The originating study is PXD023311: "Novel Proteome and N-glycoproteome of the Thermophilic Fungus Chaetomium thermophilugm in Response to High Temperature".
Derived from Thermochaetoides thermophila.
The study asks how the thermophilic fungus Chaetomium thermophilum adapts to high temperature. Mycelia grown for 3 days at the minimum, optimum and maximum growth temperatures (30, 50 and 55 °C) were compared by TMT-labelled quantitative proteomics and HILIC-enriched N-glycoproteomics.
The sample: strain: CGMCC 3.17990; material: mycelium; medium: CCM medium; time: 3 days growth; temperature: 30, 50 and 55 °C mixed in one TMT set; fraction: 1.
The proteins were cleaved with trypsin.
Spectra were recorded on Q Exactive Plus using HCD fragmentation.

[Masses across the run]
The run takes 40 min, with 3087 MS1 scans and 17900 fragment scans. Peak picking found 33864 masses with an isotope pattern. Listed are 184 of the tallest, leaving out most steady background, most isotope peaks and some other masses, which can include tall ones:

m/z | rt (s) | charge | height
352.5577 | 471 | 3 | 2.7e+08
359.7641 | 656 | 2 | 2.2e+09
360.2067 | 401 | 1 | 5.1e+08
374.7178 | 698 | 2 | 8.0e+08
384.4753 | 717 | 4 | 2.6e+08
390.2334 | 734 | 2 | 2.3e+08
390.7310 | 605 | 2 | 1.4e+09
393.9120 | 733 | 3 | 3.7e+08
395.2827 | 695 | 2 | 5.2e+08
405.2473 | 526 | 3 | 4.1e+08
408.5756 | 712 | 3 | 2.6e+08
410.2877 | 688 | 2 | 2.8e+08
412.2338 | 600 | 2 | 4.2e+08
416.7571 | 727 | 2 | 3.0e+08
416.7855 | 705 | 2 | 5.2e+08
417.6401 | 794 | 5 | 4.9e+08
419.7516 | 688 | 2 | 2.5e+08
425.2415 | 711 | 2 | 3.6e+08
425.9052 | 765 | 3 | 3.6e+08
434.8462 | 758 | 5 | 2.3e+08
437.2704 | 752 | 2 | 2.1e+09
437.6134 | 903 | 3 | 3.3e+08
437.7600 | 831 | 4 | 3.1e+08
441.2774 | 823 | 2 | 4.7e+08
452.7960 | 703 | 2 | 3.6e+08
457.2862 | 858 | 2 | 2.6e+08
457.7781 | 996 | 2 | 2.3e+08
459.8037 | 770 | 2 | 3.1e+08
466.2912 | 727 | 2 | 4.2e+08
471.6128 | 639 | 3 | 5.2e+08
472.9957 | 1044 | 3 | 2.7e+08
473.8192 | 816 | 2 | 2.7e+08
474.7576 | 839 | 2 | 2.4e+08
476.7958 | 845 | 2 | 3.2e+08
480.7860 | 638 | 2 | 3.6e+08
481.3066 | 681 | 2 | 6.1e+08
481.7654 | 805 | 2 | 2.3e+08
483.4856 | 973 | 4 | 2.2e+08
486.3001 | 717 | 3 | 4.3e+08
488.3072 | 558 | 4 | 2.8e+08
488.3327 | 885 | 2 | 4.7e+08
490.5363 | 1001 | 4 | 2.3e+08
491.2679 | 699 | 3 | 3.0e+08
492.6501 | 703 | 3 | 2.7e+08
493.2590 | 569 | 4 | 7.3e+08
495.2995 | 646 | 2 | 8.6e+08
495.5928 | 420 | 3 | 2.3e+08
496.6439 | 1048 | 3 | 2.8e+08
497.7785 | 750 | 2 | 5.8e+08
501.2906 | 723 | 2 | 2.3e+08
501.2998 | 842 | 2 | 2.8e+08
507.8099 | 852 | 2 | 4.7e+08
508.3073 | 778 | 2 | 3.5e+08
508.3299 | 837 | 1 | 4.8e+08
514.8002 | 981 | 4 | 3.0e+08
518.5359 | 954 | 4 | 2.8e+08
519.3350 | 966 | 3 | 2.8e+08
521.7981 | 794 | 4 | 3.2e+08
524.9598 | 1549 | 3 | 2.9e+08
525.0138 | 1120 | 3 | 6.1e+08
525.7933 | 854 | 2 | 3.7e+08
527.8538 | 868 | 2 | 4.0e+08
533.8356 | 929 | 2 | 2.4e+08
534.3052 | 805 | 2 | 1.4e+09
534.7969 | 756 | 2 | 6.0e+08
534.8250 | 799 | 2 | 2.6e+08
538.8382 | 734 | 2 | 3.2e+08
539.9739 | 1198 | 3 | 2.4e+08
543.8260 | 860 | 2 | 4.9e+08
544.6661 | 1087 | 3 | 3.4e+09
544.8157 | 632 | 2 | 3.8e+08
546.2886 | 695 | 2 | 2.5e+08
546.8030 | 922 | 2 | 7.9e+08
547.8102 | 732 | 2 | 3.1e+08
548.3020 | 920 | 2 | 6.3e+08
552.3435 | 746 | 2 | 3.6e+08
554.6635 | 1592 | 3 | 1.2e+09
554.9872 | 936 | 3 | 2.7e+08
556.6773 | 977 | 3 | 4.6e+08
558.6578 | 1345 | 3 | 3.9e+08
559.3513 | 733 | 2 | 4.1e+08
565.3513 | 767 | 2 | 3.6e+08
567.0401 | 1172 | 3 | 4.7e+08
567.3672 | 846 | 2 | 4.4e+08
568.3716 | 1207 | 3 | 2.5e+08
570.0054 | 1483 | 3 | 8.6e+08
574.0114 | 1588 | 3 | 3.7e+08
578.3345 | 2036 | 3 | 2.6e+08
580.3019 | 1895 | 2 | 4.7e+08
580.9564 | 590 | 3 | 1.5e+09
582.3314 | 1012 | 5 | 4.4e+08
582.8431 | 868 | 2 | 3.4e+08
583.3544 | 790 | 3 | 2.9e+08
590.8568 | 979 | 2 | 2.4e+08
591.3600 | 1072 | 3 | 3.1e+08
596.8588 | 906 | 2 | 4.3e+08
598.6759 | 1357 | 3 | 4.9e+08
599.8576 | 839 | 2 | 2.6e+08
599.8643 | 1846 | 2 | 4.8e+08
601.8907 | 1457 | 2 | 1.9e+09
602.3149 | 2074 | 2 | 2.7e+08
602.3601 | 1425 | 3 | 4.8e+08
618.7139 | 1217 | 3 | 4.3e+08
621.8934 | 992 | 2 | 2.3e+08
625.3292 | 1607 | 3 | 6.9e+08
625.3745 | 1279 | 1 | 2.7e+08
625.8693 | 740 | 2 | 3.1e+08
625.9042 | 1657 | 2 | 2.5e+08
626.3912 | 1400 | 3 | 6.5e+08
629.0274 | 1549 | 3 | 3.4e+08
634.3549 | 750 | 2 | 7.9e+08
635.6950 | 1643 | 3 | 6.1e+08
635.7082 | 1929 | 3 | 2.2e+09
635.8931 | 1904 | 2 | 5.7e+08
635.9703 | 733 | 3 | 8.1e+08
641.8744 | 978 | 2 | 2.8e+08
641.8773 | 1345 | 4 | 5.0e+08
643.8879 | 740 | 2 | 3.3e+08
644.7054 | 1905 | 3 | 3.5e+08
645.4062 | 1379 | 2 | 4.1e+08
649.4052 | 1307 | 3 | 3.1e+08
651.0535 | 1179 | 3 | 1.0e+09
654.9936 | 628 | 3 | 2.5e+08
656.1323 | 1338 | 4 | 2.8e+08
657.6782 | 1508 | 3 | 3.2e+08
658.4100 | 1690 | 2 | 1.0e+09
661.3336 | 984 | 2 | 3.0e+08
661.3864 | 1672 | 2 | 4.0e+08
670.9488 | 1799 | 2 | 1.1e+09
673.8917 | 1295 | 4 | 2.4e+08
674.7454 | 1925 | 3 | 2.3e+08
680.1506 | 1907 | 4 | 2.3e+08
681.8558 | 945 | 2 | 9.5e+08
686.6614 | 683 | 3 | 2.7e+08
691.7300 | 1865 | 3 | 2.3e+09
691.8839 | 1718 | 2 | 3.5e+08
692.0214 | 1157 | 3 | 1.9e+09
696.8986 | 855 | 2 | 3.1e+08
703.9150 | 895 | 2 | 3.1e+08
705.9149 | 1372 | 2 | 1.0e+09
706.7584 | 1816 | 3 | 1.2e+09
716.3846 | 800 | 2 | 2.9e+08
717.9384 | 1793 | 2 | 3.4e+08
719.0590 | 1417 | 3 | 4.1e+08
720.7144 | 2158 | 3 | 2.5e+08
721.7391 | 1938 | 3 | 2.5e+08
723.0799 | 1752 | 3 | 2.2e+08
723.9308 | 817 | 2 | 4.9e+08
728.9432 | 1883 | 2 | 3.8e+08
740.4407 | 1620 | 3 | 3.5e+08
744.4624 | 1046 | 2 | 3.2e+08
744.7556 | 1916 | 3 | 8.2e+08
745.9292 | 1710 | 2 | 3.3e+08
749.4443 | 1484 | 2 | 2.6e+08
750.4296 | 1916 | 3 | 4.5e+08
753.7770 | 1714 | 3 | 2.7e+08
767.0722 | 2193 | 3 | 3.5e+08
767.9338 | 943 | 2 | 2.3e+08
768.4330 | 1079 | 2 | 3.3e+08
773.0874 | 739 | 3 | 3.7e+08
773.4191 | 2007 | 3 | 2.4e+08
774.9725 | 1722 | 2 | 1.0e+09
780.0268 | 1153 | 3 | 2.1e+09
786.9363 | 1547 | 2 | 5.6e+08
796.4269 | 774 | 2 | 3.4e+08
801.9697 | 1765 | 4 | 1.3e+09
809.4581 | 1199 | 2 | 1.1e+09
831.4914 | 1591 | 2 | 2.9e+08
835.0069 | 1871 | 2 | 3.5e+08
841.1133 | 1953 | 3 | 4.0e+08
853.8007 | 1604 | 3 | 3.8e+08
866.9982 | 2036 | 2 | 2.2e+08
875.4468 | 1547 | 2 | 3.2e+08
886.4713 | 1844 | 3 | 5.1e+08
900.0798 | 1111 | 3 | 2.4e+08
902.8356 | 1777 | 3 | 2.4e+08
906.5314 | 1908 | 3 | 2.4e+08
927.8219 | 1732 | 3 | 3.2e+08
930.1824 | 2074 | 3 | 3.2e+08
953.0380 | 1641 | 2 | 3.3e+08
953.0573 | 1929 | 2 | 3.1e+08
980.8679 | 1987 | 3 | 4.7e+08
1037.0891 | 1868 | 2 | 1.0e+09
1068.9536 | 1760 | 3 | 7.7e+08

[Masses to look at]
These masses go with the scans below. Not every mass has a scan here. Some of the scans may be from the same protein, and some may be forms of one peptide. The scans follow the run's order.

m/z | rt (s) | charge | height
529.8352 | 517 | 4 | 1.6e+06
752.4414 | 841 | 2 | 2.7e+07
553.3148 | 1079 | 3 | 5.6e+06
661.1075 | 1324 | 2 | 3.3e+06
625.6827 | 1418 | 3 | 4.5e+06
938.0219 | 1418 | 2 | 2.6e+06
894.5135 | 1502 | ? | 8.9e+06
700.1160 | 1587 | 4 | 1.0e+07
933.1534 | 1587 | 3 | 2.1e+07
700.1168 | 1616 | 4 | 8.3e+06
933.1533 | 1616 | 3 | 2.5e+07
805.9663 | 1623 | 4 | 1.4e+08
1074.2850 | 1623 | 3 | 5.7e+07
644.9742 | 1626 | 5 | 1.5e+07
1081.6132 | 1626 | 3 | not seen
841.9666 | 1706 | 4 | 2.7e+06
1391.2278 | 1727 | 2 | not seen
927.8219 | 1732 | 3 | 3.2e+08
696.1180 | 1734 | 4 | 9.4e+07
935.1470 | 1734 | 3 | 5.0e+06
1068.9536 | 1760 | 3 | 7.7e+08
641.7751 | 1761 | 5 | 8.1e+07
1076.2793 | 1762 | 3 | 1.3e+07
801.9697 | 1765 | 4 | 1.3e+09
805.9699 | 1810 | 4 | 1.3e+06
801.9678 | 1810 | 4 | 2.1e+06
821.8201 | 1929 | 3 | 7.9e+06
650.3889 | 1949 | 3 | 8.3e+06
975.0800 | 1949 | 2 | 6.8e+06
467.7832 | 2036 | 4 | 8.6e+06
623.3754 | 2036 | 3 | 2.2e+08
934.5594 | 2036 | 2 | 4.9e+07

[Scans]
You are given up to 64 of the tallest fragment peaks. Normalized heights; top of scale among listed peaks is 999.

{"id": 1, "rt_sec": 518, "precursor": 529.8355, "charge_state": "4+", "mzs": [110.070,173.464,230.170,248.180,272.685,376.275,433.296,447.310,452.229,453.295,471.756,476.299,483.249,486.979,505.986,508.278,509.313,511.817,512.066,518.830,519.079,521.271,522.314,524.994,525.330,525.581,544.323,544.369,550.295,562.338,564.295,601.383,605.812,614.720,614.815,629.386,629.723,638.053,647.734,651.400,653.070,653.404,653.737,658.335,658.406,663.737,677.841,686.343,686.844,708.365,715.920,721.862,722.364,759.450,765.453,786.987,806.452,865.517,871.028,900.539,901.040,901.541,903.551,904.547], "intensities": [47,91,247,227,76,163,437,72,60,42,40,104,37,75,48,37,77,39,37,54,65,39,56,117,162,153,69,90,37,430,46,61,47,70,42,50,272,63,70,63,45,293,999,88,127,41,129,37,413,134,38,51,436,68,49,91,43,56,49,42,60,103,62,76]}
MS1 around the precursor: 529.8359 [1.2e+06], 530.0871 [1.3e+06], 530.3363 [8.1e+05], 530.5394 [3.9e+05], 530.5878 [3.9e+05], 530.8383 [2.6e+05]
Peak labels:
230.170 → tag ion
272.685 → y3++
376.275 → y1
447.310 → y2
453.295 → b5+++
486.979 → b6+++
505.986 → b7+++
524.994 → b8+++
525.330 → precursor-H2O++++
525.581 → precursor-NH3++++
544.369 → y3
601.383 → y4
658.406 → y5
715.920 → y9++
759.450 → y6
765.453 → y10++
786.987 → b8++
871.028 → b10++
Proposed peptide: (tmt)-K(tmt)VE(cam)K(tmt)QTGGPAK(tmt) (confidence 0.70)
Protein: Elongation factor 1-alpha (CTHT_0012210, G0S136, Chaetomium thermophilum), if the peptide is right

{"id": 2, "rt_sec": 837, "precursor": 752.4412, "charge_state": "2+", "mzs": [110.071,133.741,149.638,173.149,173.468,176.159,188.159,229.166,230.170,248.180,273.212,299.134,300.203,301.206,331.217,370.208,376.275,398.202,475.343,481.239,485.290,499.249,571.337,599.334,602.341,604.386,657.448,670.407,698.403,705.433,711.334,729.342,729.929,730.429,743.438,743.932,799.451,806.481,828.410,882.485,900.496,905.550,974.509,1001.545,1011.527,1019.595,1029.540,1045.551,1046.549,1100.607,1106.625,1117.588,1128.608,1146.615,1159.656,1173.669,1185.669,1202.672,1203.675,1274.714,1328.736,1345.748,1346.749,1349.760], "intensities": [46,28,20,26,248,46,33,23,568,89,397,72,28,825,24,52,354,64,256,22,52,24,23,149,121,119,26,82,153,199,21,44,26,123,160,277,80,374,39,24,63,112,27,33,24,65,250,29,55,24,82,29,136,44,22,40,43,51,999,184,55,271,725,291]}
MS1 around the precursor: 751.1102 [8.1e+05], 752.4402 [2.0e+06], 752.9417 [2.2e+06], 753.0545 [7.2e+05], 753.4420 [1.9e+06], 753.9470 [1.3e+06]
Peak labels:
230.170 → tag ion
273.212 → a1
299.134 → PSN internal
301.206 → b1
376.275 → y1
398.202 → PSNV internal
475.343 → y2
485.290 → b3
499.249 → PSNVT internal
571.337 → a4
599.334 → b4
602.341 → y9++
604.386 → y3
670.407 → a5
698.403 → b5
705.433 → y4
743.438 → precursor-H2O++
743.932 → precursor-NH3++
799.451 → b6
806.481 → y5
882.485 → b7-H2O
900.496 → b7
905.550 → y6
1001.545 → a8
1011.527 → b8-H2O
1019.595 → y7
1029.540 → b8
1100.607 → a9
1106.625 → y8
1128.608 → b9
1185.669 → y9-H2O
1203.675 → y9
Proposed peptide: (tmt)-APSNVTTEVK(tmt) (confidence 0.99)
Protein: Elongation factor 1-alpha (CTHT_0012210, G0S136, Chaetomium thermophilum)

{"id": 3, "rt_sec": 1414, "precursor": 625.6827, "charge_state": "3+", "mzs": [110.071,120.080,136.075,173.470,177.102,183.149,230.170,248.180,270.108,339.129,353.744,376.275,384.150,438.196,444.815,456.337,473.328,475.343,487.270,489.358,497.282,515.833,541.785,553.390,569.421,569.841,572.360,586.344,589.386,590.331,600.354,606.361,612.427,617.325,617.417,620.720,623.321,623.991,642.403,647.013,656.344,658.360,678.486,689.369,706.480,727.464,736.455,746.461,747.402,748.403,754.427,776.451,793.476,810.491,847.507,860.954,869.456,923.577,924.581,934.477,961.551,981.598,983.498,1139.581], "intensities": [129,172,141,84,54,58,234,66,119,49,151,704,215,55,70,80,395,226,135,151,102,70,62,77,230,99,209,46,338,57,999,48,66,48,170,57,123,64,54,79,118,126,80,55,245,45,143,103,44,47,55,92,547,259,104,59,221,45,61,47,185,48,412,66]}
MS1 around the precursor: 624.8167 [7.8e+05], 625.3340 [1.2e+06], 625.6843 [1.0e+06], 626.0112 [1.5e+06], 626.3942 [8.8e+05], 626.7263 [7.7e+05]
Peak labels:
120.080 → immonium F
230.170 → tag ion
270.108 → PGD internal
376.275 → y1
384.150 → PGDN internal
475.343 → y2
487.270 → b3
572.360 → y3-NH3
589.386 → y3
600.354 → b4
736.455 → y4
754.427 → b6
776.451 → y5-NH3
793.476 → y5
869.456 → b7
983.498 → b8
1139.581 → b10
Proposed peptide: (tmt)-AEGLPGDNVGFNVK(tmt) (confidence 0.99)
Protein: Elongation factor 1-alpha (CTHT_0012210, G0S136, Chaetomium thermophilum)

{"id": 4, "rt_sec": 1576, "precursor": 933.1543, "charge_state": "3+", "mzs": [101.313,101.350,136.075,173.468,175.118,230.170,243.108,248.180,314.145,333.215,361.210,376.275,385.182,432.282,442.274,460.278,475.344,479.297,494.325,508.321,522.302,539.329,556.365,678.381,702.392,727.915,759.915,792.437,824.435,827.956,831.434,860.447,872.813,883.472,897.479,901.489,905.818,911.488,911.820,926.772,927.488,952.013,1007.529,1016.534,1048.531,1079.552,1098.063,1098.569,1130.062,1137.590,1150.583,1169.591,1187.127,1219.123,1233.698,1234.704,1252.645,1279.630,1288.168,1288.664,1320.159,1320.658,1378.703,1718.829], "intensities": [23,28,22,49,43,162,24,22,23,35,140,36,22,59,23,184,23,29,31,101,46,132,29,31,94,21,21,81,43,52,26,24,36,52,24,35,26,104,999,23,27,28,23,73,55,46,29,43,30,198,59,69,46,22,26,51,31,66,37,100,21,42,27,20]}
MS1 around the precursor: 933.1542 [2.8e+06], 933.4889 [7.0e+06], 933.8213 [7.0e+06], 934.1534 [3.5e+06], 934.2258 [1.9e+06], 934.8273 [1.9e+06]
Peak labels:
136.075 → immonium Y
175.118 → y1
230.170 → tag ion
333.215 → a1
361.210 → b1
432.282 → a2
442.274 → y4
460.278 → b2
508.321 → b5++
522.302 → y5-NH3
539.329 → y5
556.365 → PTK(tmt) internal
702.392 → y6
759.915 → b9++
824.435 → b10++
831.434 → y7
911.820 → precursor-CH4SO+++
1048.531 → b14++
1079.552 → y9
1130.062 → b15++
1137.590 → y18-CH4SO++
1150.583 → y10
1169.591 → y18++
1187.127 → y19-CH4SO++
1219.123 → y19++
1279.630 → y11
1378.703 → y12
Proposed peptide: (tmt)-MVPTK(tmt)PM(ox)C(cam)VEAFTEYPPLGR (confidence 0.99)
Protein: Elongation factor 1-alpha (CTHT_0012210, G0S136, Chaetomium thermophilum)

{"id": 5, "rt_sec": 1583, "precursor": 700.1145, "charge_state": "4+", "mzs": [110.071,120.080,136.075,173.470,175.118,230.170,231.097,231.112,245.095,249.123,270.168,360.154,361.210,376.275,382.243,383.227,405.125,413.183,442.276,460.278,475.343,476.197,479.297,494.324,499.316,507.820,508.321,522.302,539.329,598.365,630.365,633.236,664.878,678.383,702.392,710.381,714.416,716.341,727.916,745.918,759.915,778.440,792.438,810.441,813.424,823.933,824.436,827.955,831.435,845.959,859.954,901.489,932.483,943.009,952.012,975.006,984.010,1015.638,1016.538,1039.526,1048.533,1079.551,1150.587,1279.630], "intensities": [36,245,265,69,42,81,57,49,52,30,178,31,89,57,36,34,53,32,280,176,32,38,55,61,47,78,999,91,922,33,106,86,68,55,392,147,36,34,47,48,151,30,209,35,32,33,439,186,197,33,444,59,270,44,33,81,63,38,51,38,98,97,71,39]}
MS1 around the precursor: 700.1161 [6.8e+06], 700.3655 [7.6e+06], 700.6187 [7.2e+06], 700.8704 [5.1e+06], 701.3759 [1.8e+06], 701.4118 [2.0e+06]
The same neutral mass as scan 4, at another charge and at about the same time. Recurring here: scan 4's y1, y4, y5, y6, y7, y9, y10 and y11.
Peak labels:
120.080 → immonium F
136.075 → immonium Y
175.118 → y1
230.170 → tag ion
231.097 → TE internal
231.112 → FT-H2O internal
245.095 → PM(ox) internal
249.123 → FT internal
270.168 → y5++
361.210 → b1
405.125 → PM(ox)C(cam) internal
442.276 → y4
460.278 → b2
499.316 → b5-H2O++
508.321 → b5++
522.302 → y5-NH3
539.329 → y5
630.365 → b7++
633.236 → PM(ox)C(cam)VE internal
702.392 → y6
710.381 → b8++
759.915 → b9++
813.424 → y7-H2O
824.436 → b10++
831.435 → y7
859.954 → b11++
932.483 → y8
975.006 → b13-H2O++
984.010 → b13++
1015.638 → b5
1039.526 → b14-H2O++
1048.533 → b14++
1079.551 → y9
1150.587 → y10
1279.630 → y11
Proposed peptide: (tmt)-MVPTK(tmt)PM(ox)C(cam)VEAFTEYPPLGR (confidence 0.99)
Protein: Elongation factor 1-alpha (CTHT_0012210, G0S136, Chaetomium thermophilum)

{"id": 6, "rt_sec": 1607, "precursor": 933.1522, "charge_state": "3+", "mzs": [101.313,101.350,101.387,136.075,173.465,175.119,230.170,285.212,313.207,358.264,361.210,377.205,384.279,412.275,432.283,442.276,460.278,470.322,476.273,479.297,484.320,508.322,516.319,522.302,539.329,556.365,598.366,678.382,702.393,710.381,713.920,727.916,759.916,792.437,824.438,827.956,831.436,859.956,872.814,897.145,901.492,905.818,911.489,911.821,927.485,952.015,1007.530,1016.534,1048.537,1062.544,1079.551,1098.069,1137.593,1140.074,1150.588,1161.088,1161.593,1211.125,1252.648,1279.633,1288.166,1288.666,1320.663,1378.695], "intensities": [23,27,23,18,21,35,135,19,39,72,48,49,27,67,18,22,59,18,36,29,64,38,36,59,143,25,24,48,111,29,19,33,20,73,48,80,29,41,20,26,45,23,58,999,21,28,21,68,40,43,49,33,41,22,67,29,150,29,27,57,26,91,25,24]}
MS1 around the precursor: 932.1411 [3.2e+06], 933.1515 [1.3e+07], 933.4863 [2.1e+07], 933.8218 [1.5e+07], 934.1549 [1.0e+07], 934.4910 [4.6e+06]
The same neutral mass as scan 5, at another charge and at about the same time. A modification may sit on another residue here, which would move the fragments between the two sites. The peaks in common include that scan's y1, y4, y5, y6, y7, y9, y10 and y11.
Peak labels:
136.075 → immonium Y
175.119 → y1
230.170 → tag ion
377.205 → b1
412.275 → b2-CH4SO
442.276 → y4
476.273 → b2
516.319 → b5++
522.302 → y5-NH3
539.329 → y5
556.365 → PTK(tmt) internal
702.393 → y6
710.381 → b8++
759.916 → b9++
824.438 → b10++
831.436 → y7
859.956 → b11++
911.821 → precursor-CH4SO+++
927.485 → precursor-NH3+++
1048.537 → b14++
1062.544 → y16++
1079.551 → y9
1150.588 → y10
1161.593 → y18++
1211.125 → y19++
1279.633 → y11
1378.695 → y12
Proposed peptide: (tmt)-M(ox)VPTK(tmt)PMC(cam)VEAFTEYPPLGR (confidence 0.98)
Protein: Elongation factor 1-alpha (CTHT_0012210, G0S136, Chaetomium thermophilum)

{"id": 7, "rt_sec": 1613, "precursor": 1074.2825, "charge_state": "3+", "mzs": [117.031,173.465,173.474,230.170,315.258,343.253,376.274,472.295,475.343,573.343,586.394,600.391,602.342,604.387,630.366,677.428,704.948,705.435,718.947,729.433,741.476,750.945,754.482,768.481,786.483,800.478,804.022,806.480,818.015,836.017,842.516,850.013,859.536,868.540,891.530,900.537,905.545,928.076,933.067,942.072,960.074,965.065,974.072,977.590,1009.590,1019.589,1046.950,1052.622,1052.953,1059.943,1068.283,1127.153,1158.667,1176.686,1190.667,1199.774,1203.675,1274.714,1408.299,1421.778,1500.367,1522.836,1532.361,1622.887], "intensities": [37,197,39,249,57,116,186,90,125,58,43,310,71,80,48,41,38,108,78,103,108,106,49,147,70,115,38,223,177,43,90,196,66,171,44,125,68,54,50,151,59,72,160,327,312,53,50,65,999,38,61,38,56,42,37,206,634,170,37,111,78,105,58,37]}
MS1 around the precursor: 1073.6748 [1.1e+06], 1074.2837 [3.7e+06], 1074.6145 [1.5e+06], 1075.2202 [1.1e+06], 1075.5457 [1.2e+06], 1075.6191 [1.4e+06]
Against scan 2, this peptide measures about 1716.96 Da heavier. Recurring here: that scan's y2, y3, y4, y5, y6, y7, y9 and y9++.
Peak labels:
230.170 → tag ion
315.258 → a1
343.253 → b1
376.274 → y1
472.295 → b2
475.343 → y2
573.343 → b3
600.391 → b7++
602.342 → y9++
604.387 → y3
630.366 → b4
677.428 → b9++
705.435 → y4
729.433 → b5
750.945 → b10++
800.478 → b11++
806.480 → y5
842.516 → b6
850.013 → b12++
891.530 → b13-H2O++
900.537 → b13++
905.545 → y6
965.065 → b14-H2O++
974.072 → b14++
1009.590 → b15++
1019.589 → y7
1052.953 → precursor-CH4SO+++
1068.283 → precursor-H2O+++
1199.774 → b7
1203.675 → y9
1274.714 → y10
1421.778 → y11
1522.836 → y12
Proposed peptide: (tmt)-IETGVLK(tmt)PGM(ox)VVTFAPSNVTTEVK(tmt) (confidence 0.99)
Protein: Elongation factor 1-alpha (CTHT_0012210, G0S136, Chaetomium thermophilum)

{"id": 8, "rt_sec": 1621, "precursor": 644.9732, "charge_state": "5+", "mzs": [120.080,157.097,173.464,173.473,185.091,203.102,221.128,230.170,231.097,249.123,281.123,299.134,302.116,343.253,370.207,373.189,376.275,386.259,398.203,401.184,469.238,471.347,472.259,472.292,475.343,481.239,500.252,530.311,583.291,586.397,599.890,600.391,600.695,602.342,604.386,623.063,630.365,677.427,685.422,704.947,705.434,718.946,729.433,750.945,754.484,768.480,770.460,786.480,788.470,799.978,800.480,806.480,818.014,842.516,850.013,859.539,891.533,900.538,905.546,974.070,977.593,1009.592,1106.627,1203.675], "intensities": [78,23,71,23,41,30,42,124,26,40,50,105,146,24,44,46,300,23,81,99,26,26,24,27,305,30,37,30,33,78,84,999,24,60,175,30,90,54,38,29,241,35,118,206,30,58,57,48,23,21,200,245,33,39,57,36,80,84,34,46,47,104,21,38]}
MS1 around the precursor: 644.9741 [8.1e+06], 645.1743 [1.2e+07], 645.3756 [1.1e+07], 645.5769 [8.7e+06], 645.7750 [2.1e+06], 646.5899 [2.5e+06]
The same neutral mass as scan 7, in a different charge state and at about the same time. Shared peaks include that scan's y1, y2, y3, y4, y5, y6, y9 and y9++.
Peak labels:
120.080 → immonium F
157.097 → GV internal
185.091 → PS internal
203.102 → TT internal
221.128 → TF-CO internal
230.170 → tag ion
231.097 → ET internal
249.123 → TF internal
281.123 → PSN-H2O internal
299.134 → PSN internal
302.116 → PGM(ox) internal
343.253 → b1
376.275 → y1
398.203 → PSNV internal
401.184 → PGM(ox)V internal
471.347 → LK(tmt) internal
472.292 → b2
475.343 → y2
500.252 → PGM(ox)VV internal
600.391 → b7++
602.342 → y9++
604.386 → y3
630.365 → b4
677.427 → b9++
705.434 → y4
729.433 → b5
750.945 → b10++
788.470 → y5-H2O
800.480 → b11++
806.480 → y5
842.516 → b6
850.013 → b12++
891.533 → b13-H2O++
900.538 → b13++
905.546 → y6
974.070 → b14++
1009.592 → b15++
1106.627 → y8
1203.675 → y9
Proposed peptide: (tmt)-IETGVLK(tmt)PGM(ox)VVTFAPSNVTTEVK(tmt) (confidence 0.99)
Protein: Elongation factor 1-alpha (CTHT_0012210, G0S136, Chaetomium thermophilum)

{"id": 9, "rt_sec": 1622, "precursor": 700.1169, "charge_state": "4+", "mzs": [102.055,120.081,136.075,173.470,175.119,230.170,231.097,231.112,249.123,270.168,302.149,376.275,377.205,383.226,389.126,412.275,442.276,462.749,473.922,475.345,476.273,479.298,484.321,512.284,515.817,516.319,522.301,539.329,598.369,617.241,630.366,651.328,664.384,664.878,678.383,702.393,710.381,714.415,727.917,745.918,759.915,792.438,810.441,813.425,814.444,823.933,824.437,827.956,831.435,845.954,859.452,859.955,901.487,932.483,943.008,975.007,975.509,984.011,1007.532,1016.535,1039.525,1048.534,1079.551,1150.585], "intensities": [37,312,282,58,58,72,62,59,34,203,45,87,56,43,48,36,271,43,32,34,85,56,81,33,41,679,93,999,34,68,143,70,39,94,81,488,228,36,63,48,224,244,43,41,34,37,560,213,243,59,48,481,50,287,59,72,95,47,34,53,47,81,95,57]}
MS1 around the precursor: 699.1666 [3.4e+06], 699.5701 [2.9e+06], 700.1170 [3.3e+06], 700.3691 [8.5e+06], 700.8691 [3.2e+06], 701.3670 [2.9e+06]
Same neutral mass as scan 4, at another charge. A modification may sit on another residue here, which would move the fragments between the two sites. Recurring here: that scan's b14++, y1, y4, y5, y6, y7, y9 and y10.
Peak labels:
102.055 → immonium E
120.081 → immonium F
136.075 → immonium Y
175.119 → y1
230.170 → tag ion
231.097 → TE internal
231.112 → FT-H2O internal
249.123 → FT internal
270.168 → y5++
377.205 → b1
412.275 → b2-CH4SO
442.276 → y4
476.273 → b2
516.319 → b5++
522.301 → y5-NH3
539.329 → y5
617.241 → PMC(cam)VE internal
630.366 → b7++
702.393 → y6
710.381 → b8++
759.915 → b9++
813.425 → y7-H2O
824.437 → b10++
831.435 → y7
859.955 → b11++
932.483 → y8
975.007 → b13-H2O++
975.509 → b13-H2O++ isotope
984.011 → b13++
1039.525 → b14-H2O++
1048.534 → b14++
1079.551 → y9
1150.585 → y10
Proposed peptide: (tmt)-M(ox)VPTK(tmt)PMC(cam)VEAFTEYPPLGR (confidence 0.99)
Protein: Elongation factor 1-alpha (CTHT_0012210, G0S136, Chaetomium thermophilum)

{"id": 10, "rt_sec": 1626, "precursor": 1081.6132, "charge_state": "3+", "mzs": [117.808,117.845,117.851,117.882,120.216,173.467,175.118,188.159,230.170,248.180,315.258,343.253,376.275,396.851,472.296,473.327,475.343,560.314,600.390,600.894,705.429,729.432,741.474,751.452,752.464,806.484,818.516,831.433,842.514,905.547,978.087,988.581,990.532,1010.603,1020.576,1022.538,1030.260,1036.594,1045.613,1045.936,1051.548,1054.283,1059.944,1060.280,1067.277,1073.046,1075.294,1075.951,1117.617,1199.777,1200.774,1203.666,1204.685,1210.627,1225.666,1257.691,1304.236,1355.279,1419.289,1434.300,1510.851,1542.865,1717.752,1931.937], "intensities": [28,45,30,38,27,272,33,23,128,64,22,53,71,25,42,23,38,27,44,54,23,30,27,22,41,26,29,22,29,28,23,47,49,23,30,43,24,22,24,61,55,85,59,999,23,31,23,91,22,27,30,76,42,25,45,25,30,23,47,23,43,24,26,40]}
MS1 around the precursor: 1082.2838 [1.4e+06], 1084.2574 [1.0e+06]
Peak labels: no assignments
Proposed peptide: not identified

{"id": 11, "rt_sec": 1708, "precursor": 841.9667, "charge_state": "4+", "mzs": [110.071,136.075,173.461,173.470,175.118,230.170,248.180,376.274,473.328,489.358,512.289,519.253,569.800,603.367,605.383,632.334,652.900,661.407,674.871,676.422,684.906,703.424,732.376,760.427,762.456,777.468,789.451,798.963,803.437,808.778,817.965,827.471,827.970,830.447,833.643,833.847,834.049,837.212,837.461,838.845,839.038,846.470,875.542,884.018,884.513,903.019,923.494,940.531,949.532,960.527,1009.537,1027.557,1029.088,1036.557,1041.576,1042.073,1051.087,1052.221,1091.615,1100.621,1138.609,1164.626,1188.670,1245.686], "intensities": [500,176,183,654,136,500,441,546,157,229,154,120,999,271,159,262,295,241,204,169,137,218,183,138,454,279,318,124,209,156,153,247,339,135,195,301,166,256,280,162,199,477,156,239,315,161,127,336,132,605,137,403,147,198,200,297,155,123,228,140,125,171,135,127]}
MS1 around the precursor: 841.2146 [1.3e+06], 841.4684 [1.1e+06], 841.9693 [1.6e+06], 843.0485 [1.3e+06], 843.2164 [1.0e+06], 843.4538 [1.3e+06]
Peak labels:
230.170 → tag ion
376.274 → y1
489.358 → y2
603.367 → b7++
652.900 → b8++
661.407 → y4
703.424 → b9++
762.456 → y5
789.451 → b11++
817.965 → b12++
837.461 → y14++
846.470 → b13++
875.542 → y6
903.019 → b14++
960.527 → b15++
1091.615 → y8
1188.670 → y9
1245.686 → y10
Proposed peptide: (tmt)-K(tmt)FEGSVVVTGDGGIDLSGPSEITGDLK(tmt) (confidence 0.99)
Protein: Putative cell wall protein (CTHT_0063570, G0SEF6, Chaetomium thermophilum)

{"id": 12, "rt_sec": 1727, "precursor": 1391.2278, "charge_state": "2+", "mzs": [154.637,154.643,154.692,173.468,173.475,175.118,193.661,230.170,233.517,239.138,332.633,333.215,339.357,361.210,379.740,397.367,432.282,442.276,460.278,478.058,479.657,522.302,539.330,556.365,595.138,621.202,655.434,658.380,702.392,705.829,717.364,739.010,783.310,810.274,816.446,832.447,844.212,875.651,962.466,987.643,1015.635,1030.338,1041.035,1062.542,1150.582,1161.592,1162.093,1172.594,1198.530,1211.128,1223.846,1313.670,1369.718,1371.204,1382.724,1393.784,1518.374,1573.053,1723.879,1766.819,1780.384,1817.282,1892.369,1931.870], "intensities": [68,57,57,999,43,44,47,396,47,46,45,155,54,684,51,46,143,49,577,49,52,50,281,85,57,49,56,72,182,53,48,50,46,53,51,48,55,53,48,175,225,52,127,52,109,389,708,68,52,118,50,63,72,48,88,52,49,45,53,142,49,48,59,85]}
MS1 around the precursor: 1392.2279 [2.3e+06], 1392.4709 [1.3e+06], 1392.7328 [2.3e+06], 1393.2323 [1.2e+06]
Against scan 5, the neutral mass is about 15.99 Da lighter. Shared peaks include scan 5's b1, b2, b5, y1, y4, y5, y6 and y10.
Peak labels:
175.118 → y1
230.170 → tag ion
333.215 → a1
361.210 → b1
432.282 → a2
442.276 → y4
460.278 → b2
522.302 → y5-NH3
539.330 → y5
556.365 → PTK(tmt) internal
655.434 → VPTK(tmt) internal
658.380 → b4
702.392 → y6
987.643 → a5
1015.635 → b5
1062.542 → y16++
1150.582 → y10
1161.592 → y18++
1162.093 → y18++ isotope
1211.128 → y19++
1382.724 → precursor-NH3++
1766.819 → y15
Proposed peptide: (tmt)-MVPTK(tmt)PMC(cam)VEAFTEYPPLGR (confidence 0.90)
Protein: Elongation factor 1-alpha (CTHT_0012210, G0S136, Chaetomium thermophilum)

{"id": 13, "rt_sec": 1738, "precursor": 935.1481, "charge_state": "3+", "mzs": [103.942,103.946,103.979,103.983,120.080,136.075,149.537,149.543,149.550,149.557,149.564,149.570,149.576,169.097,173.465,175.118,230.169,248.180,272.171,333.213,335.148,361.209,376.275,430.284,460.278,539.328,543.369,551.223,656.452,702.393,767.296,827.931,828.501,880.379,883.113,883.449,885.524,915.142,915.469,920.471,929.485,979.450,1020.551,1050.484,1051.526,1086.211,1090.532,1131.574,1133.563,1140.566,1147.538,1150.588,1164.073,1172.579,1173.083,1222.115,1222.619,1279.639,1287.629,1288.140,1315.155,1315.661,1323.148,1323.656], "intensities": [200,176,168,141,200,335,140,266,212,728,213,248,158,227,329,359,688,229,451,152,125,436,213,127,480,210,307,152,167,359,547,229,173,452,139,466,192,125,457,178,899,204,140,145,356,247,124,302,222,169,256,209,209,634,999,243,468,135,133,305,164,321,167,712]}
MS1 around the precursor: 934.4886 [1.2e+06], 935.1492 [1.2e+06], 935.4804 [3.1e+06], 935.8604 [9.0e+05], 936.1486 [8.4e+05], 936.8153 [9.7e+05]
Peak labels:
120.080 → immonium F
136.075 → immonium Y
175.118 → y1
230.169 → tag ion
333.213 → a1
361.209 → b1
460.278 → b2
539.328 → y5
702.393 → y6
1051.526 → b14++
1133.563 → y10-NH3
1150.588 → y10
1164.073 → y18-NH3++
1172.579 → y18++
1173.083 → y18++ isotope
1222.115 → y19++
1222.619 → y19++ isotope
1315.155 → b19++
1315.661 → b19++ isotope
Proposed peptide: (tmt)-MVPTK(tmt)PMC(cam)VEAFTEYPPLGR, carrying a sodium ion in place of a proton (+21.982 Da) at an undetermined site (confidence 0.40)
Protein: Elongation factor 1-alpha (CTHT_0012210, G0S136, Chaetomium thermophilum), if the peptide is right

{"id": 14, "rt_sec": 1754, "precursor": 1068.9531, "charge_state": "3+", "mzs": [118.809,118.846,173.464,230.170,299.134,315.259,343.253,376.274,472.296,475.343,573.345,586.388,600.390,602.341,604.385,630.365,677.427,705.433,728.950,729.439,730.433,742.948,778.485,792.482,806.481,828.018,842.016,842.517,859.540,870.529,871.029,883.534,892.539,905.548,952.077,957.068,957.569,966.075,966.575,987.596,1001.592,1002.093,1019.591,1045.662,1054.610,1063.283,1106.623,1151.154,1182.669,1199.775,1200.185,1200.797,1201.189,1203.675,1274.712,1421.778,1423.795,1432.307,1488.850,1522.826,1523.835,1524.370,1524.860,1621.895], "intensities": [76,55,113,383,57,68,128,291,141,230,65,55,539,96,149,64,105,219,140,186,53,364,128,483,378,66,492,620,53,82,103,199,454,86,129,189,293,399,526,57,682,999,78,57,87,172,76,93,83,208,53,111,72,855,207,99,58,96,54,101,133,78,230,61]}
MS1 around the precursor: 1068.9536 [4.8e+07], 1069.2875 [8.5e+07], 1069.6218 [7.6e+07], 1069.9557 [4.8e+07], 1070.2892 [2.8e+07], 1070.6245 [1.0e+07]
Compared with scan 7, this peptide measures about 15.99 Da lighter. The peaks in common include scan 7's y5, y6, y7, y9, y9++, y10, y11 and y12. Moved by the same mass, divided by the ion's charge: that scan's b10++ to 742.948, b11++ to 792.482, b12++ to 842.016, b13++ to 892.539, b14++ to 966.075.
Peak labels:
230.170 → tag ion
299.134 → PSN internal
315.259 → a1
343.253 → b1
376.274 → y1
472.296 → b2
475.343 → y2
573.345 → b3
600.390 → b7++
602.341 → y9++
604.385 → y3
630.365 → b4
677.427 → b9++
705.433 → y4
729.439 → b5
742.948 → b10++
792.482 → b11++
806.481 → y5
842.016 → b12++
842.517 → b6
883.534 → b13-H2O++
892.539 → b13++
905.548 → y6
957.068 → b14-H2O++
957.569 → b14-NH3++
966.075 → b14++
966.575 → b14++ isotope
1001.592 → b15++
1002.093 → b15++ isotope
1019.591 → y7
1063.283 → precursor-NH3+++
1106.623 → y8
1199.775 → b7
1200.185 → b19++
1203.675 → y9
1274.712 → y10
1421.778 → y11
1522.826 → y12
1523.835 → y12 isotope
1621.895 → y13
Proposed peptide: (tmt)-IETGVLK(tmt)PGMVVTFAPSNVTTEVK(tmt) (confidence 0.99)
Protein: Elongation factor 1-alpha (CTHT_0012210, G0S136, Chaetomium thermophilum)

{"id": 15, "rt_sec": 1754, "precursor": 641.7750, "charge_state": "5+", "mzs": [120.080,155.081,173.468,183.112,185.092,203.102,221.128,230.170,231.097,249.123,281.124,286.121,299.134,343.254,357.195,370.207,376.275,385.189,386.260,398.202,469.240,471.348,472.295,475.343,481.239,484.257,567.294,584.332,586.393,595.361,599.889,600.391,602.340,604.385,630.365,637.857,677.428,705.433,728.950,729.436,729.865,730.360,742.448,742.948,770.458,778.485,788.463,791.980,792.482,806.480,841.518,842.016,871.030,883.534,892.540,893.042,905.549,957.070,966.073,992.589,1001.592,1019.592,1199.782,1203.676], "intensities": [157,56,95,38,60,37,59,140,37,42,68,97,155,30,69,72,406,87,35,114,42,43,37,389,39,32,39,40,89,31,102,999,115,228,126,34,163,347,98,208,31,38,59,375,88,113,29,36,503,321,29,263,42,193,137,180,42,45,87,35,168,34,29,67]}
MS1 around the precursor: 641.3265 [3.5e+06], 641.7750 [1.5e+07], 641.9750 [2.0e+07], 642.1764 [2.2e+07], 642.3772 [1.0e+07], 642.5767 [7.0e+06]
Same neutral mass as scan 14, at another charge and at about the same time. Shared peaks include scan 14's y2, y3, y4, y5, y6, y7, y9 and y9++.
Peak labels:
120.080 → immonium F
155.081 → PG internal
185.092 → PS internal
203.102 → TT internal
221.128 → TF-CO internal
230.170 → tag ion
231.097 → ET internal
249.123 → TF internal
281.124 → PSN-H2O internal
286.121 → PGM internal
299.134 → PSN internal
343.254 → b1
376.275 → y1
385.189 → PGMV internal
398.202 → PSNV internal
471.348 → LK(tmt) internal
472.295 → b2
475.343 → y2
484.257 → PGMVV internal
600.391 → b7++
602.340 → y9++
604.385 → y3
630.365 → b4
637.857 → y10++
677.428 → b9++
705.433 → y4
729.436 → b5
742.948 → b10++
792.482 → b11++
806.480 → y5
842.016 → b12++
883.534 → b13-H2O++
892.540 → b13++
893.042 → b13++ isotope
905.549 → y6
957.070 → b14-H2O++
966.073 → b14++
992.589 → b15-H2O++
1001.592 → b15++
1019.592 → y7
1199.782 → b7
1203.676 → y9
Proposed peptide: (tmt)-IETGVLK(tmt)PGMVVTFAPSNVTTEVK(tmt) (confidence 0.99)
Protein: Elongation factor 1-alpha (CTHT_0012210, G0S136, Chaetomium thermophilum)

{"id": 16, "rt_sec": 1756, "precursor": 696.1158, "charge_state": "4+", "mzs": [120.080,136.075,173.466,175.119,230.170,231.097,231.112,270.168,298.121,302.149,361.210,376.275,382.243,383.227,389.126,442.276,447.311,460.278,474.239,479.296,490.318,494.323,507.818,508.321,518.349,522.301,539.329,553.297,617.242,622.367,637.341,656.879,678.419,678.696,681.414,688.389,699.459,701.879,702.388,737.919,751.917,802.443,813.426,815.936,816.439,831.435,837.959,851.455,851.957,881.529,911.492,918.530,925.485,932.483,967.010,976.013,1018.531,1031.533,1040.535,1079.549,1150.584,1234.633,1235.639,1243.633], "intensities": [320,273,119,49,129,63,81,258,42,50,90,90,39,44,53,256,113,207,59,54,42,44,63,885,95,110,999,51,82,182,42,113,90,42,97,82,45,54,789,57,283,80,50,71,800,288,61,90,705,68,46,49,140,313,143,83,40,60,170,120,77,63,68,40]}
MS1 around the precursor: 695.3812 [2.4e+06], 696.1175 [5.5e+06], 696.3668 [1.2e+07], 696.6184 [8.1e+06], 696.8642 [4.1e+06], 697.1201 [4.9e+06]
Same neutral mass as scan 12, in a different charge state and at about the same time. The peaks in common include scan 12's b1, b2, y1, y4, y5, y6 and y10.
Peak labels:
120.080 → immonium F
136.075 → immonium Y
175.119 → y1
230.170 → tag ion
231.097 → TE internal
270.168 → y5++
361.210 → b1
442.276 → y4
460.278 → b2
508.321 → b5++
522.301 → y5-NH3
539.329 → y5
617.242 → PMC(cam)VE internal
622.367 → b7++
702.388 → y6
751.917 → b9++
813.426 → y7-H2O
816.439 → b10++
831.435 → y7
851.957 → b11++
925.485 → b12++
932.483 → y8
967.010 → b13-H2O++
976.013 → b13++
1031.533 → b14-H2O++
1040.535 → b14++
1079.549 → y9
1150.584 → y10
Proposed peptide: (tmt)-MVPTK(tmt)PMC(cam)VEAFTEYPPLGR (confidence 0.99)
Protein: Elongation factor 1-alpha (CTHT_0012210, G0S136, Chaetomium thermophilum)

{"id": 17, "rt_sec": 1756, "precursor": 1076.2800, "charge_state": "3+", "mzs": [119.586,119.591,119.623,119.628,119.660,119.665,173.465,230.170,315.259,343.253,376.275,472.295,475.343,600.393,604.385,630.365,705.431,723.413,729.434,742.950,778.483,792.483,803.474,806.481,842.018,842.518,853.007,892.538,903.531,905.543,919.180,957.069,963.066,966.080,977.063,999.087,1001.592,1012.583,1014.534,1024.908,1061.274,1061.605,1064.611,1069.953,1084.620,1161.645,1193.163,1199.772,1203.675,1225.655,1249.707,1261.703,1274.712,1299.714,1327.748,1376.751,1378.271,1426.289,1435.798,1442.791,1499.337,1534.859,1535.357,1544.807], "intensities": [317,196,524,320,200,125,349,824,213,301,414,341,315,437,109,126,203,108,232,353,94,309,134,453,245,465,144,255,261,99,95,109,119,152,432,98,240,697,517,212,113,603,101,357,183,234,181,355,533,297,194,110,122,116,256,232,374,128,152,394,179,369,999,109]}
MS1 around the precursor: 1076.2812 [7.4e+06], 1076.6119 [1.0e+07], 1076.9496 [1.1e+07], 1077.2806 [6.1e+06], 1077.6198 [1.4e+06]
Peak labels: no assignments
Proposed peptide: no reliable match

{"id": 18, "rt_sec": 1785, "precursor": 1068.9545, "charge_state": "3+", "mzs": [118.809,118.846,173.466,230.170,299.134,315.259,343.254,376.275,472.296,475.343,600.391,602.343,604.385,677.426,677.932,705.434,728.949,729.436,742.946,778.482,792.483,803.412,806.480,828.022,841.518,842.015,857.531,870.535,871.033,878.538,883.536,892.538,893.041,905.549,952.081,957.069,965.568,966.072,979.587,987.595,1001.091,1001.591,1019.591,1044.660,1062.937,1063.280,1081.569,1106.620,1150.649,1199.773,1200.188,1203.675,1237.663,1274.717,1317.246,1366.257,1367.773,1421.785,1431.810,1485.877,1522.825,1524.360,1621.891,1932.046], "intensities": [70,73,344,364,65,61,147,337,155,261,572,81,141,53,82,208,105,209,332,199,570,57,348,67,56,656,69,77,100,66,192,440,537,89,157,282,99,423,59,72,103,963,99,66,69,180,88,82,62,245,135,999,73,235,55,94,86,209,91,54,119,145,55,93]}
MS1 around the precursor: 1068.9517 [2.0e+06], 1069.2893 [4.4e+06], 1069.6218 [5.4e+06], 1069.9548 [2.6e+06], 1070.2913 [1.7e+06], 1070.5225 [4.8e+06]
Same neutral mass as scan 15, at another charge. Recurring here: that scan's y2, y3, y4, y5, y6, y7, y9 and y9++.
Peak labels:
230.170 → tag ion
299.134 → PSN internal
315.259 → a1
343.254 → b1
376.275 → y1
472.296 → b2
475.343 → y2
600.391 → b7++
602.343 → y9++
604.385 → y3
677.426 → b9++
677.932 → b9++ isotope
705.434 → y4
729.436 → b5
742.946 → b10++
792.483 → b11++
806.480 → y5
842.015 → b12++
883.536 → b13-H2O++
892.538 → b13++
893.041 → b13++ isotope
905.549 → y6
957.069 → b14-H2O++
966.072 → b14++
1001.591 → b15++
1019.591 → y7
1063.280 → precursor-NH3+++
1106.620 → y8
1150.649 → b18++
1199.773 → b7
1200.188 → b19++
1203.675 → y9
1274.717 → y10
1421.785 → y11
1431.810 → y23++
1522.825 → y12
1621.891 → y13
Proposed peptide: (tmt)-IETGVLK(tmt)PGMVVTFAPSNVTTEVK(tmt) (confidence 0.99)
Protein: Elongation factor 1-alpha (CTHT_0012210, G0S136, Chaetomium thermophilum)

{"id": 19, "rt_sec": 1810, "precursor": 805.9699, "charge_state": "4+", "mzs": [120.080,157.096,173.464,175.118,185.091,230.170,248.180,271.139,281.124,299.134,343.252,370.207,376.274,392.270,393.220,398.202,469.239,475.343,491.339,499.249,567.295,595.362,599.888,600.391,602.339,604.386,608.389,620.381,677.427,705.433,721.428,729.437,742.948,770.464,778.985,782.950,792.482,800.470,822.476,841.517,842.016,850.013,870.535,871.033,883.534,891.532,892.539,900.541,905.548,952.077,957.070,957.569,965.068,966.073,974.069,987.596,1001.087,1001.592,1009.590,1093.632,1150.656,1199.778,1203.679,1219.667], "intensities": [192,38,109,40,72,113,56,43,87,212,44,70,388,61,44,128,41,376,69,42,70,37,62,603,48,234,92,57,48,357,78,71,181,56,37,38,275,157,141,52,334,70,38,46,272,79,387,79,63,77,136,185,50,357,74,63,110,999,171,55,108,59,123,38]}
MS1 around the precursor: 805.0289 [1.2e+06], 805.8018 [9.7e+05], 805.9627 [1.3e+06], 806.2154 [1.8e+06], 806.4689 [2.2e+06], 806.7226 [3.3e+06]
The same neutral mass as scan 8, at another charge, but 3 min later. Shared peaks include scan 8's b15++, y1, y2, y3, y4, y6, y9 and y9++.
Peak labels:
120.080 → immonium F
157.096 → GV internal
185.091 → PS internal
230.170 → tag ion
281.124 → PSN-H2O internal
299.134 → PSN internal
343.252 → b1
376.274 → y1
398.202 → PSNV internal
475.343 → y2
499.249 → PSNVT internal
600.391 → b7++
602.339 → y9++
604.386 → y3
677.427 → b9++
705.433 → y4
729.437 → b5
850.013 → b12++
891.532 → b13-H2O++
900.541 → b13++
905.548 → y6
965.068 → b14-H2O++
974.069 → b14++
1009.590 → b15++
1199.778 → b7
1203.679 → y9
Proposed peptide: (tmt)-IETGVLK(tmt)PGM(ox)VVTFAPSNVTTEVK(tmt) (confidence 0.90)
Protein: Elongation factor 1-alpha (CTHT_0012210, G0S136, Chaetomium thermophilum)

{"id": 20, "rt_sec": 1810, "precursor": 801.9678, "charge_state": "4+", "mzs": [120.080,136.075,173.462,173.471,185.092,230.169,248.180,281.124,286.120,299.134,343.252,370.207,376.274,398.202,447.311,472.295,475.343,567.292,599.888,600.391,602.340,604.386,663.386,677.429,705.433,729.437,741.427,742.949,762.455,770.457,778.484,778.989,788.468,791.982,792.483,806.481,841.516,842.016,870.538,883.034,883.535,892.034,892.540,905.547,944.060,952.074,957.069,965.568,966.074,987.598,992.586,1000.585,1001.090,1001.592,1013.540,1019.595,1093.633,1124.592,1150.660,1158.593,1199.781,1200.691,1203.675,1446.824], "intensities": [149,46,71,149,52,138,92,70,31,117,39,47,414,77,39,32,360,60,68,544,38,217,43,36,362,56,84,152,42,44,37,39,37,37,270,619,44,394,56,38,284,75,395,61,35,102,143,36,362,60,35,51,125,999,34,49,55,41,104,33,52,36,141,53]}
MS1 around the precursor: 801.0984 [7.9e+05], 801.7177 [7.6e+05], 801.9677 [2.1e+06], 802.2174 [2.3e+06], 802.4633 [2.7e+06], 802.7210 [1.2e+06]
Same neutral mass as scan 18, in a different charge state and at about the same time. The peaks in common include scan 18's y2, y3, y4, y5, y6, y7, y9 and y9++.
Peak labels:
120.080 → immonium F
185.092 → PS internal
230.169 → tag ion
281.124 → PSN-H2O internal
286.120 → PGM internal
299.134 → PSN internal
343.252 → b1
376.274 → y1
398.202 → PSNV internal
472.295 → b2
475.343 → y2
600.391 → b7++
602.340 → y9++
604.386 → y3
677.429 → b9++
705.433 → y4
729.437 → b5
742.949 → b10++
788.468 → y5-H2O
792.483 → b11++
806.481 → y5
842.016 → b12++
883.535 → b13-H2O++
892.540 → b13++
905.547 → y6
957.069 → b14-H2O++
966.074 → b14++
992.586 → b15-H2O++
1001.592 → b15++
1019.595 → y7
1093.633 → b17++
1150.660 → b18++
1199.781 → b7
1203.675 → y9
Proposed peptide: (tmt)-IETGVLK(tmt)PGMVVTFAPSNVTTEVK(tmt) (confidence 0.99)
Protein: Elongation factor 1-alpha (CTHT_0012210, G0S136, Chaetomium thermophilum)

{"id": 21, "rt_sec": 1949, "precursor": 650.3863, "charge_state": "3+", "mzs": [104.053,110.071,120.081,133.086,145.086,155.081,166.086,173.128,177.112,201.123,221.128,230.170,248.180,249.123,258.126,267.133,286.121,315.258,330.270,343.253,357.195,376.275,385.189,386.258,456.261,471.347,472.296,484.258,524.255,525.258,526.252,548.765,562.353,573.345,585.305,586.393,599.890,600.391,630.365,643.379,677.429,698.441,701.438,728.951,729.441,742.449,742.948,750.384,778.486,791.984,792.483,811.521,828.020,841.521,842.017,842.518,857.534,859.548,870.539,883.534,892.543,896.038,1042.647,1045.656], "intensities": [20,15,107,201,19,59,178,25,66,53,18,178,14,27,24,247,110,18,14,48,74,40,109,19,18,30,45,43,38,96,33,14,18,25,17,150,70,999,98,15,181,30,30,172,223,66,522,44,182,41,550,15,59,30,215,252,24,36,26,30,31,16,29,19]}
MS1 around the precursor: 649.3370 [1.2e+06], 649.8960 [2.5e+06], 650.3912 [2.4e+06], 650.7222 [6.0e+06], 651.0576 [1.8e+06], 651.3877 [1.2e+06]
Against scan 14, the neutral mass is about 1255.70 Da lighter. The peaks in common include that scan's b4, b6, b7++, b9++, b10++, b11++, b12++ and b13++. Shifted by that mass: that scan's y12 to 267.133 (y2 here).
Peak labels:
104.053 → immonium M
120.081 → immonium F
155.081 → PG internal
166.086 → y1
173.128 → VT-CO internal
201.123 → VT internal
230.170 → tag ion
249.123 → y2-H2O
267.133 → y2
286.121 → PGM internal
315.258 → a1
343.253 → b1
385.189 → PGMV internal
471.347 → LK(tmt) internal
472.296 → b2
484.258 → PGMVV internal
573.345 → b3
585.305 → PGMVVT internal
600.391 → b7++
630.365 → b4
643.379 → K(tmt)PGM internal
677.429 → b9++
742.948 → b10++
750.384 → y7
792.483 → b11++
842.017 → b12++
842.518 → b6
883.534 → b13-H2O++
892.543 → b13++
Proposed peptide: (tmt)-IETGVLK(tmt)PGMVVTF (confidence 0.99)
Protein: Elongation factor 1-alpha (CTHT_0012210, G0S136, Chaetomium thermophilum)

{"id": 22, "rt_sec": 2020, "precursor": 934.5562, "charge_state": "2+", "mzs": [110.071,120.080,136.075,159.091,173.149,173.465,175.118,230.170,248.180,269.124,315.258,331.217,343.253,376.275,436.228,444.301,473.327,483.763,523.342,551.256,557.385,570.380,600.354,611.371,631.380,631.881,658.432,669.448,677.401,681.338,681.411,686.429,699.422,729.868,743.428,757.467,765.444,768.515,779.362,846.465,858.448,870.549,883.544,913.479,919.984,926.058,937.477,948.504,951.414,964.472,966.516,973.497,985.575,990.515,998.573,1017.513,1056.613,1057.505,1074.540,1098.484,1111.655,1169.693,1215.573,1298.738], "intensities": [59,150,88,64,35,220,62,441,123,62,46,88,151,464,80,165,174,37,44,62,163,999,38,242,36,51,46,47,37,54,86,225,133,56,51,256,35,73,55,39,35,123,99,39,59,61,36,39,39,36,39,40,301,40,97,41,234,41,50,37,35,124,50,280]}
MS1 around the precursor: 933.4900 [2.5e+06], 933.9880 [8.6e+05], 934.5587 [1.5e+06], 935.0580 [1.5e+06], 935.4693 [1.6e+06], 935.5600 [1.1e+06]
Peak labels:
230.170 → tag ion
331.217 → b1
376.275 → y1
444.301 → b2
473.327 → y2
557.385 → b3
570.380 → y3
658.432 → a4
681.411 → y4-H2O
686.429 → b4
699.422 → y4
757.467 → b5
870.549 → b6
883.544 → y6
985.575 → b7
998.573 → y7
1056.613 → b8
1111.655 → y8
1169.693 → b9
1298.738 → b10
Proposed peptide: (tmt)-TLLEAIDAIEPPK(tmt) (confidence 0.99)
Protein: Elongation factor 1-alpha (CTHT_0012210, G0S136, Chaetomium thermophilum)

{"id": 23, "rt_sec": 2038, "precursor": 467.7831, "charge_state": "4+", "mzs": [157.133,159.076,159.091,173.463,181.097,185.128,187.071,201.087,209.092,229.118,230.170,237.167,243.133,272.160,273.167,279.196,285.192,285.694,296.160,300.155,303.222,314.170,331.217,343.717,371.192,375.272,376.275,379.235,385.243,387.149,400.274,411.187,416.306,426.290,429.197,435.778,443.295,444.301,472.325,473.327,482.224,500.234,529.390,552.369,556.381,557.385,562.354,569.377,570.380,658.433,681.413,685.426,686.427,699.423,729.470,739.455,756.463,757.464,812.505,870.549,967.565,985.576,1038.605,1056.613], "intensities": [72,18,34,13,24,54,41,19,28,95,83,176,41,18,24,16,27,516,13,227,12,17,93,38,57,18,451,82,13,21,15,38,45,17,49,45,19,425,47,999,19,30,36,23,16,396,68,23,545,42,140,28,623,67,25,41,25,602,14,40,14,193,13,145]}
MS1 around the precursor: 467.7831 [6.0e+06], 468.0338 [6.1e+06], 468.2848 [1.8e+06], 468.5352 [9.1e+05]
The same neutral mass as scan 22, at another charge and at about the same time. Shared peaks include scan 22's b5, b6, b7, b8, y1, y2, y3 and y4.
Peak labels:
157.133 → AI-CO internal
159.076 → DA-CO internal
185.128 → AI internal
187.071 → DA internal
201.087 → EA internal
229.118 → ID internal
230.170 → tag ion
237.167 → y2++
243.133 → LE internal
285.694 → y3++
296.160 → LEA-H2O internal
300.155 → AID internal
303.222 → a1
314.170 → LEA internal
331.217 → b1
371.192 → AIDA internal
376.275 → y1
416.306 → a2
426.290 → b2-H2O
429.197 → EAID internal
444.301 → b2
473.327 → y2
529.390 → a3
552.369 → y3-H2O
557.385 → b3
570.380 → y3
658.433 → a4
681.413 → y4-H2O
686.427 → b4
699.423 → y4
729.470 → a5
739.455 → b5-H2O
757.464 → b5
812.505 → y5
870.549 → b6
967.565 → b7-H2O
985.576 → b7
1038.605 → b8-H2O
1056.613 → b8
Proposed peptide: (tmt)-TLLEAIDAIEPPK(tmt) (confidence 0.99)
Protein: Elongation factor 1-alpha (CTHT_0012210, G0S136, Chaetomium thermophilum)

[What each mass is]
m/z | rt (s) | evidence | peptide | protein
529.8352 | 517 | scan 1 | (tmt)-K(tmt)VE(cam)K(tmt)QTGGPAK(tmt) (uncertain) | Elongation factor 1-alpha (G0S136), if the peptide is right
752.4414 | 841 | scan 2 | (tmt)-APSNVTTEVK(tmt) | Elongation factor 1-alpha (G0S136)
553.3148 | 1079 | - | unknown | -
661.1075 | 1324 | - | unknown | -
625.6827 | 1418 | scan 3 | (tmt)-AEGLPGDNVGFNVK(tmt) | Elongation factor 1-alpha (G0S136)
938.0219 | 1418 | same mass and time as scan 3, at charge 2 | (tmt)-AEGLPGDNVGFNVK(tmt) | Elongation factor 1-alpha (G0S136)
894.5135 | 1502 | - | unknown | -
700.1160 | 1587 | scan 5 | (tmt)-MVPTK(tmt)PM(ox)C(cam)VEAFTEYPPLGR | Elongation factor 1-alpha (G0S136)
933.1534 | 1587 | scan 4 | (tmt)-MVPTK(tmt)PM(ox)C(cam)VEAFTEYPPLGR | Elongation factor 1-alpha (G0S136)
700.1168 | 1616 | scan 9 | (tmt)-M(ox)VPTK(tmt)PMC(cam)VEAFTEYPPLGR | Elongation factor 1-alpha (G0S136)
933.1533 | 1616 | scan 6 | (tmt)-M(ox)VPTK(tmt)PMC(cam)VEAFTEYPPLGR | Elongation factor 1-alpha (G0S136)
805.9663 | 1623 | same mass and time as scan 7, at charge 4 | (tmt)-IETGVLK(tmt)PGM(ox)VVTFAPSNVTTEVK(tmt) | Elongation factor 1-alpha (G0S136)
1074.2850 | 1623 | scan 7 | (tmt)-IETGVLK(tmt)PGM(ox)VVTFAPSNVTTEVK(tmt) | Elongation factor 1-alpha (G0S136)
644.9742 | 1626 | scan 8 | (tmt)-IETGVLK(tmt)PGM(ox)VVTFAPSNVTTEVK(tmt) | Elongation factor 1-alpha (G0S136)
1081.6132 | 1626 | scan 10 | unknown | -
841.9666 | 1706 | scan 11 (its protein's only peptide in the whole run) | (tmt)-K(tmt)FEGSVVVTGDGGIDLSGPSEITGDLK(tmt) | Putative cell wall protein (G0SEF6) (rests on one peptide)
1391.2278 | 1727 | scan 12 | (tmt)-MVPTK(tmt)PMC(cam)VEAFTEYPPLGR | Elongation factor 1-alpha (G0S136)
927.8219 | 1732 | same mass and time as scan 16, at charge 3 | (tmt)-MVPTK(tmt)PMC(cam)VEAFTEYPPLGR | Elongation factor 1-alpha (G0S136)
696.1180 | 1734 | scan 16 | (tmt)-MVPTK(tmt)PMC(cam)VEAFTEYPPLGR | Elongation factor 1-alpha (G0S136)
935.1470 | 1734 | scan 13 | (tmt)-MVPTK(tmt)PMC(cam)VEAFTEYPPLGR with a sodium ion in place of a proton (+21.982 Da) (unlocalised) (only a guess) | Elongation factor 1-alpha (G0S136), if the peptide is right
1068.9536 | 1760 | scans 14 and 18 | (tmt)-IETGVLK(tmt)PGMVVTFAPSNVTTEVK(tmt) | Elongation factor 1-alpha (G0S136)
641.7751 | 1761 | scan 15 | (tmt)-IETGVLK(tmt)PGMVVTFAPSNVTTEVK(tmt) | Elongation factor 1-alpha (G0S136)
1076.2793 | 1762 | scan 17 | unknown | -
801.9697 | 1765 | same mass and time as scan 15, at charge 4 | (tmt)-IETGVLK(tmt)PGMVVTFAPSNVTTEVK(tmt) | Elongation factor 1-alpha (G0S136)
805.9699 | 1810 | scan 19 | (tmt)-IETGVLK(tmt)PGM(ox)VVTFAPSNVTTEVK(tmt) | Elongation factor 1-alpha (G0S136)
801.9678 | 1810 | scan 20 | (tmt)-IETGVLK(tmt)PGMVVTFAPSNVTTEVK(tmt) | Elongation factor 1-alpha (G0S136)
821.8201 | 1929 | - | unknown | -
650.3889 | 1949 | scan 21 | (tmt)-IETGVLK(tmt)PGMVVTF | Elongation factor 1-alpha (G0S136)
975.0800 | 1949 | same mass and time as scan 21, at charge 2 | (tmt)-IETGVLK(tmt)PGMVVTF | Elongation factor 1-alpha (G0S136)
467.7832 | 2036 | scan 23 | (tmt)-TLLEAIDAIEPPK(tmt) | Elongation factor 1-alpha (G0S136)
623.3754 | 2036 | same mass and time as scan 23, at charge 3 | (tmt)-TLLEAIDAIEPPK(tmt) | Elongation factor 1-alpha (G0S136)
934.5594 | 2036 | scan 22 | (tmt)-TLLEAIDAIEPPK(tmt) | Elongation factor 1-alpha (G0S136)

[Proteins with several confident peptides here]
- Scans 2, 3, 4, 5, 6, 7, 8, 9, 12, 14, 15, 16, 18, 19, 20, 21, 22 and 23: 6 peptides of Elongation factor 1-alpha (CTHT_0012210, G0S136, Chaetomium thermophilum). These scans cover residues 226-238, 266-289, 299-312 and 403-422 of its 460 residues. Scans 1 and 13 may belong here too.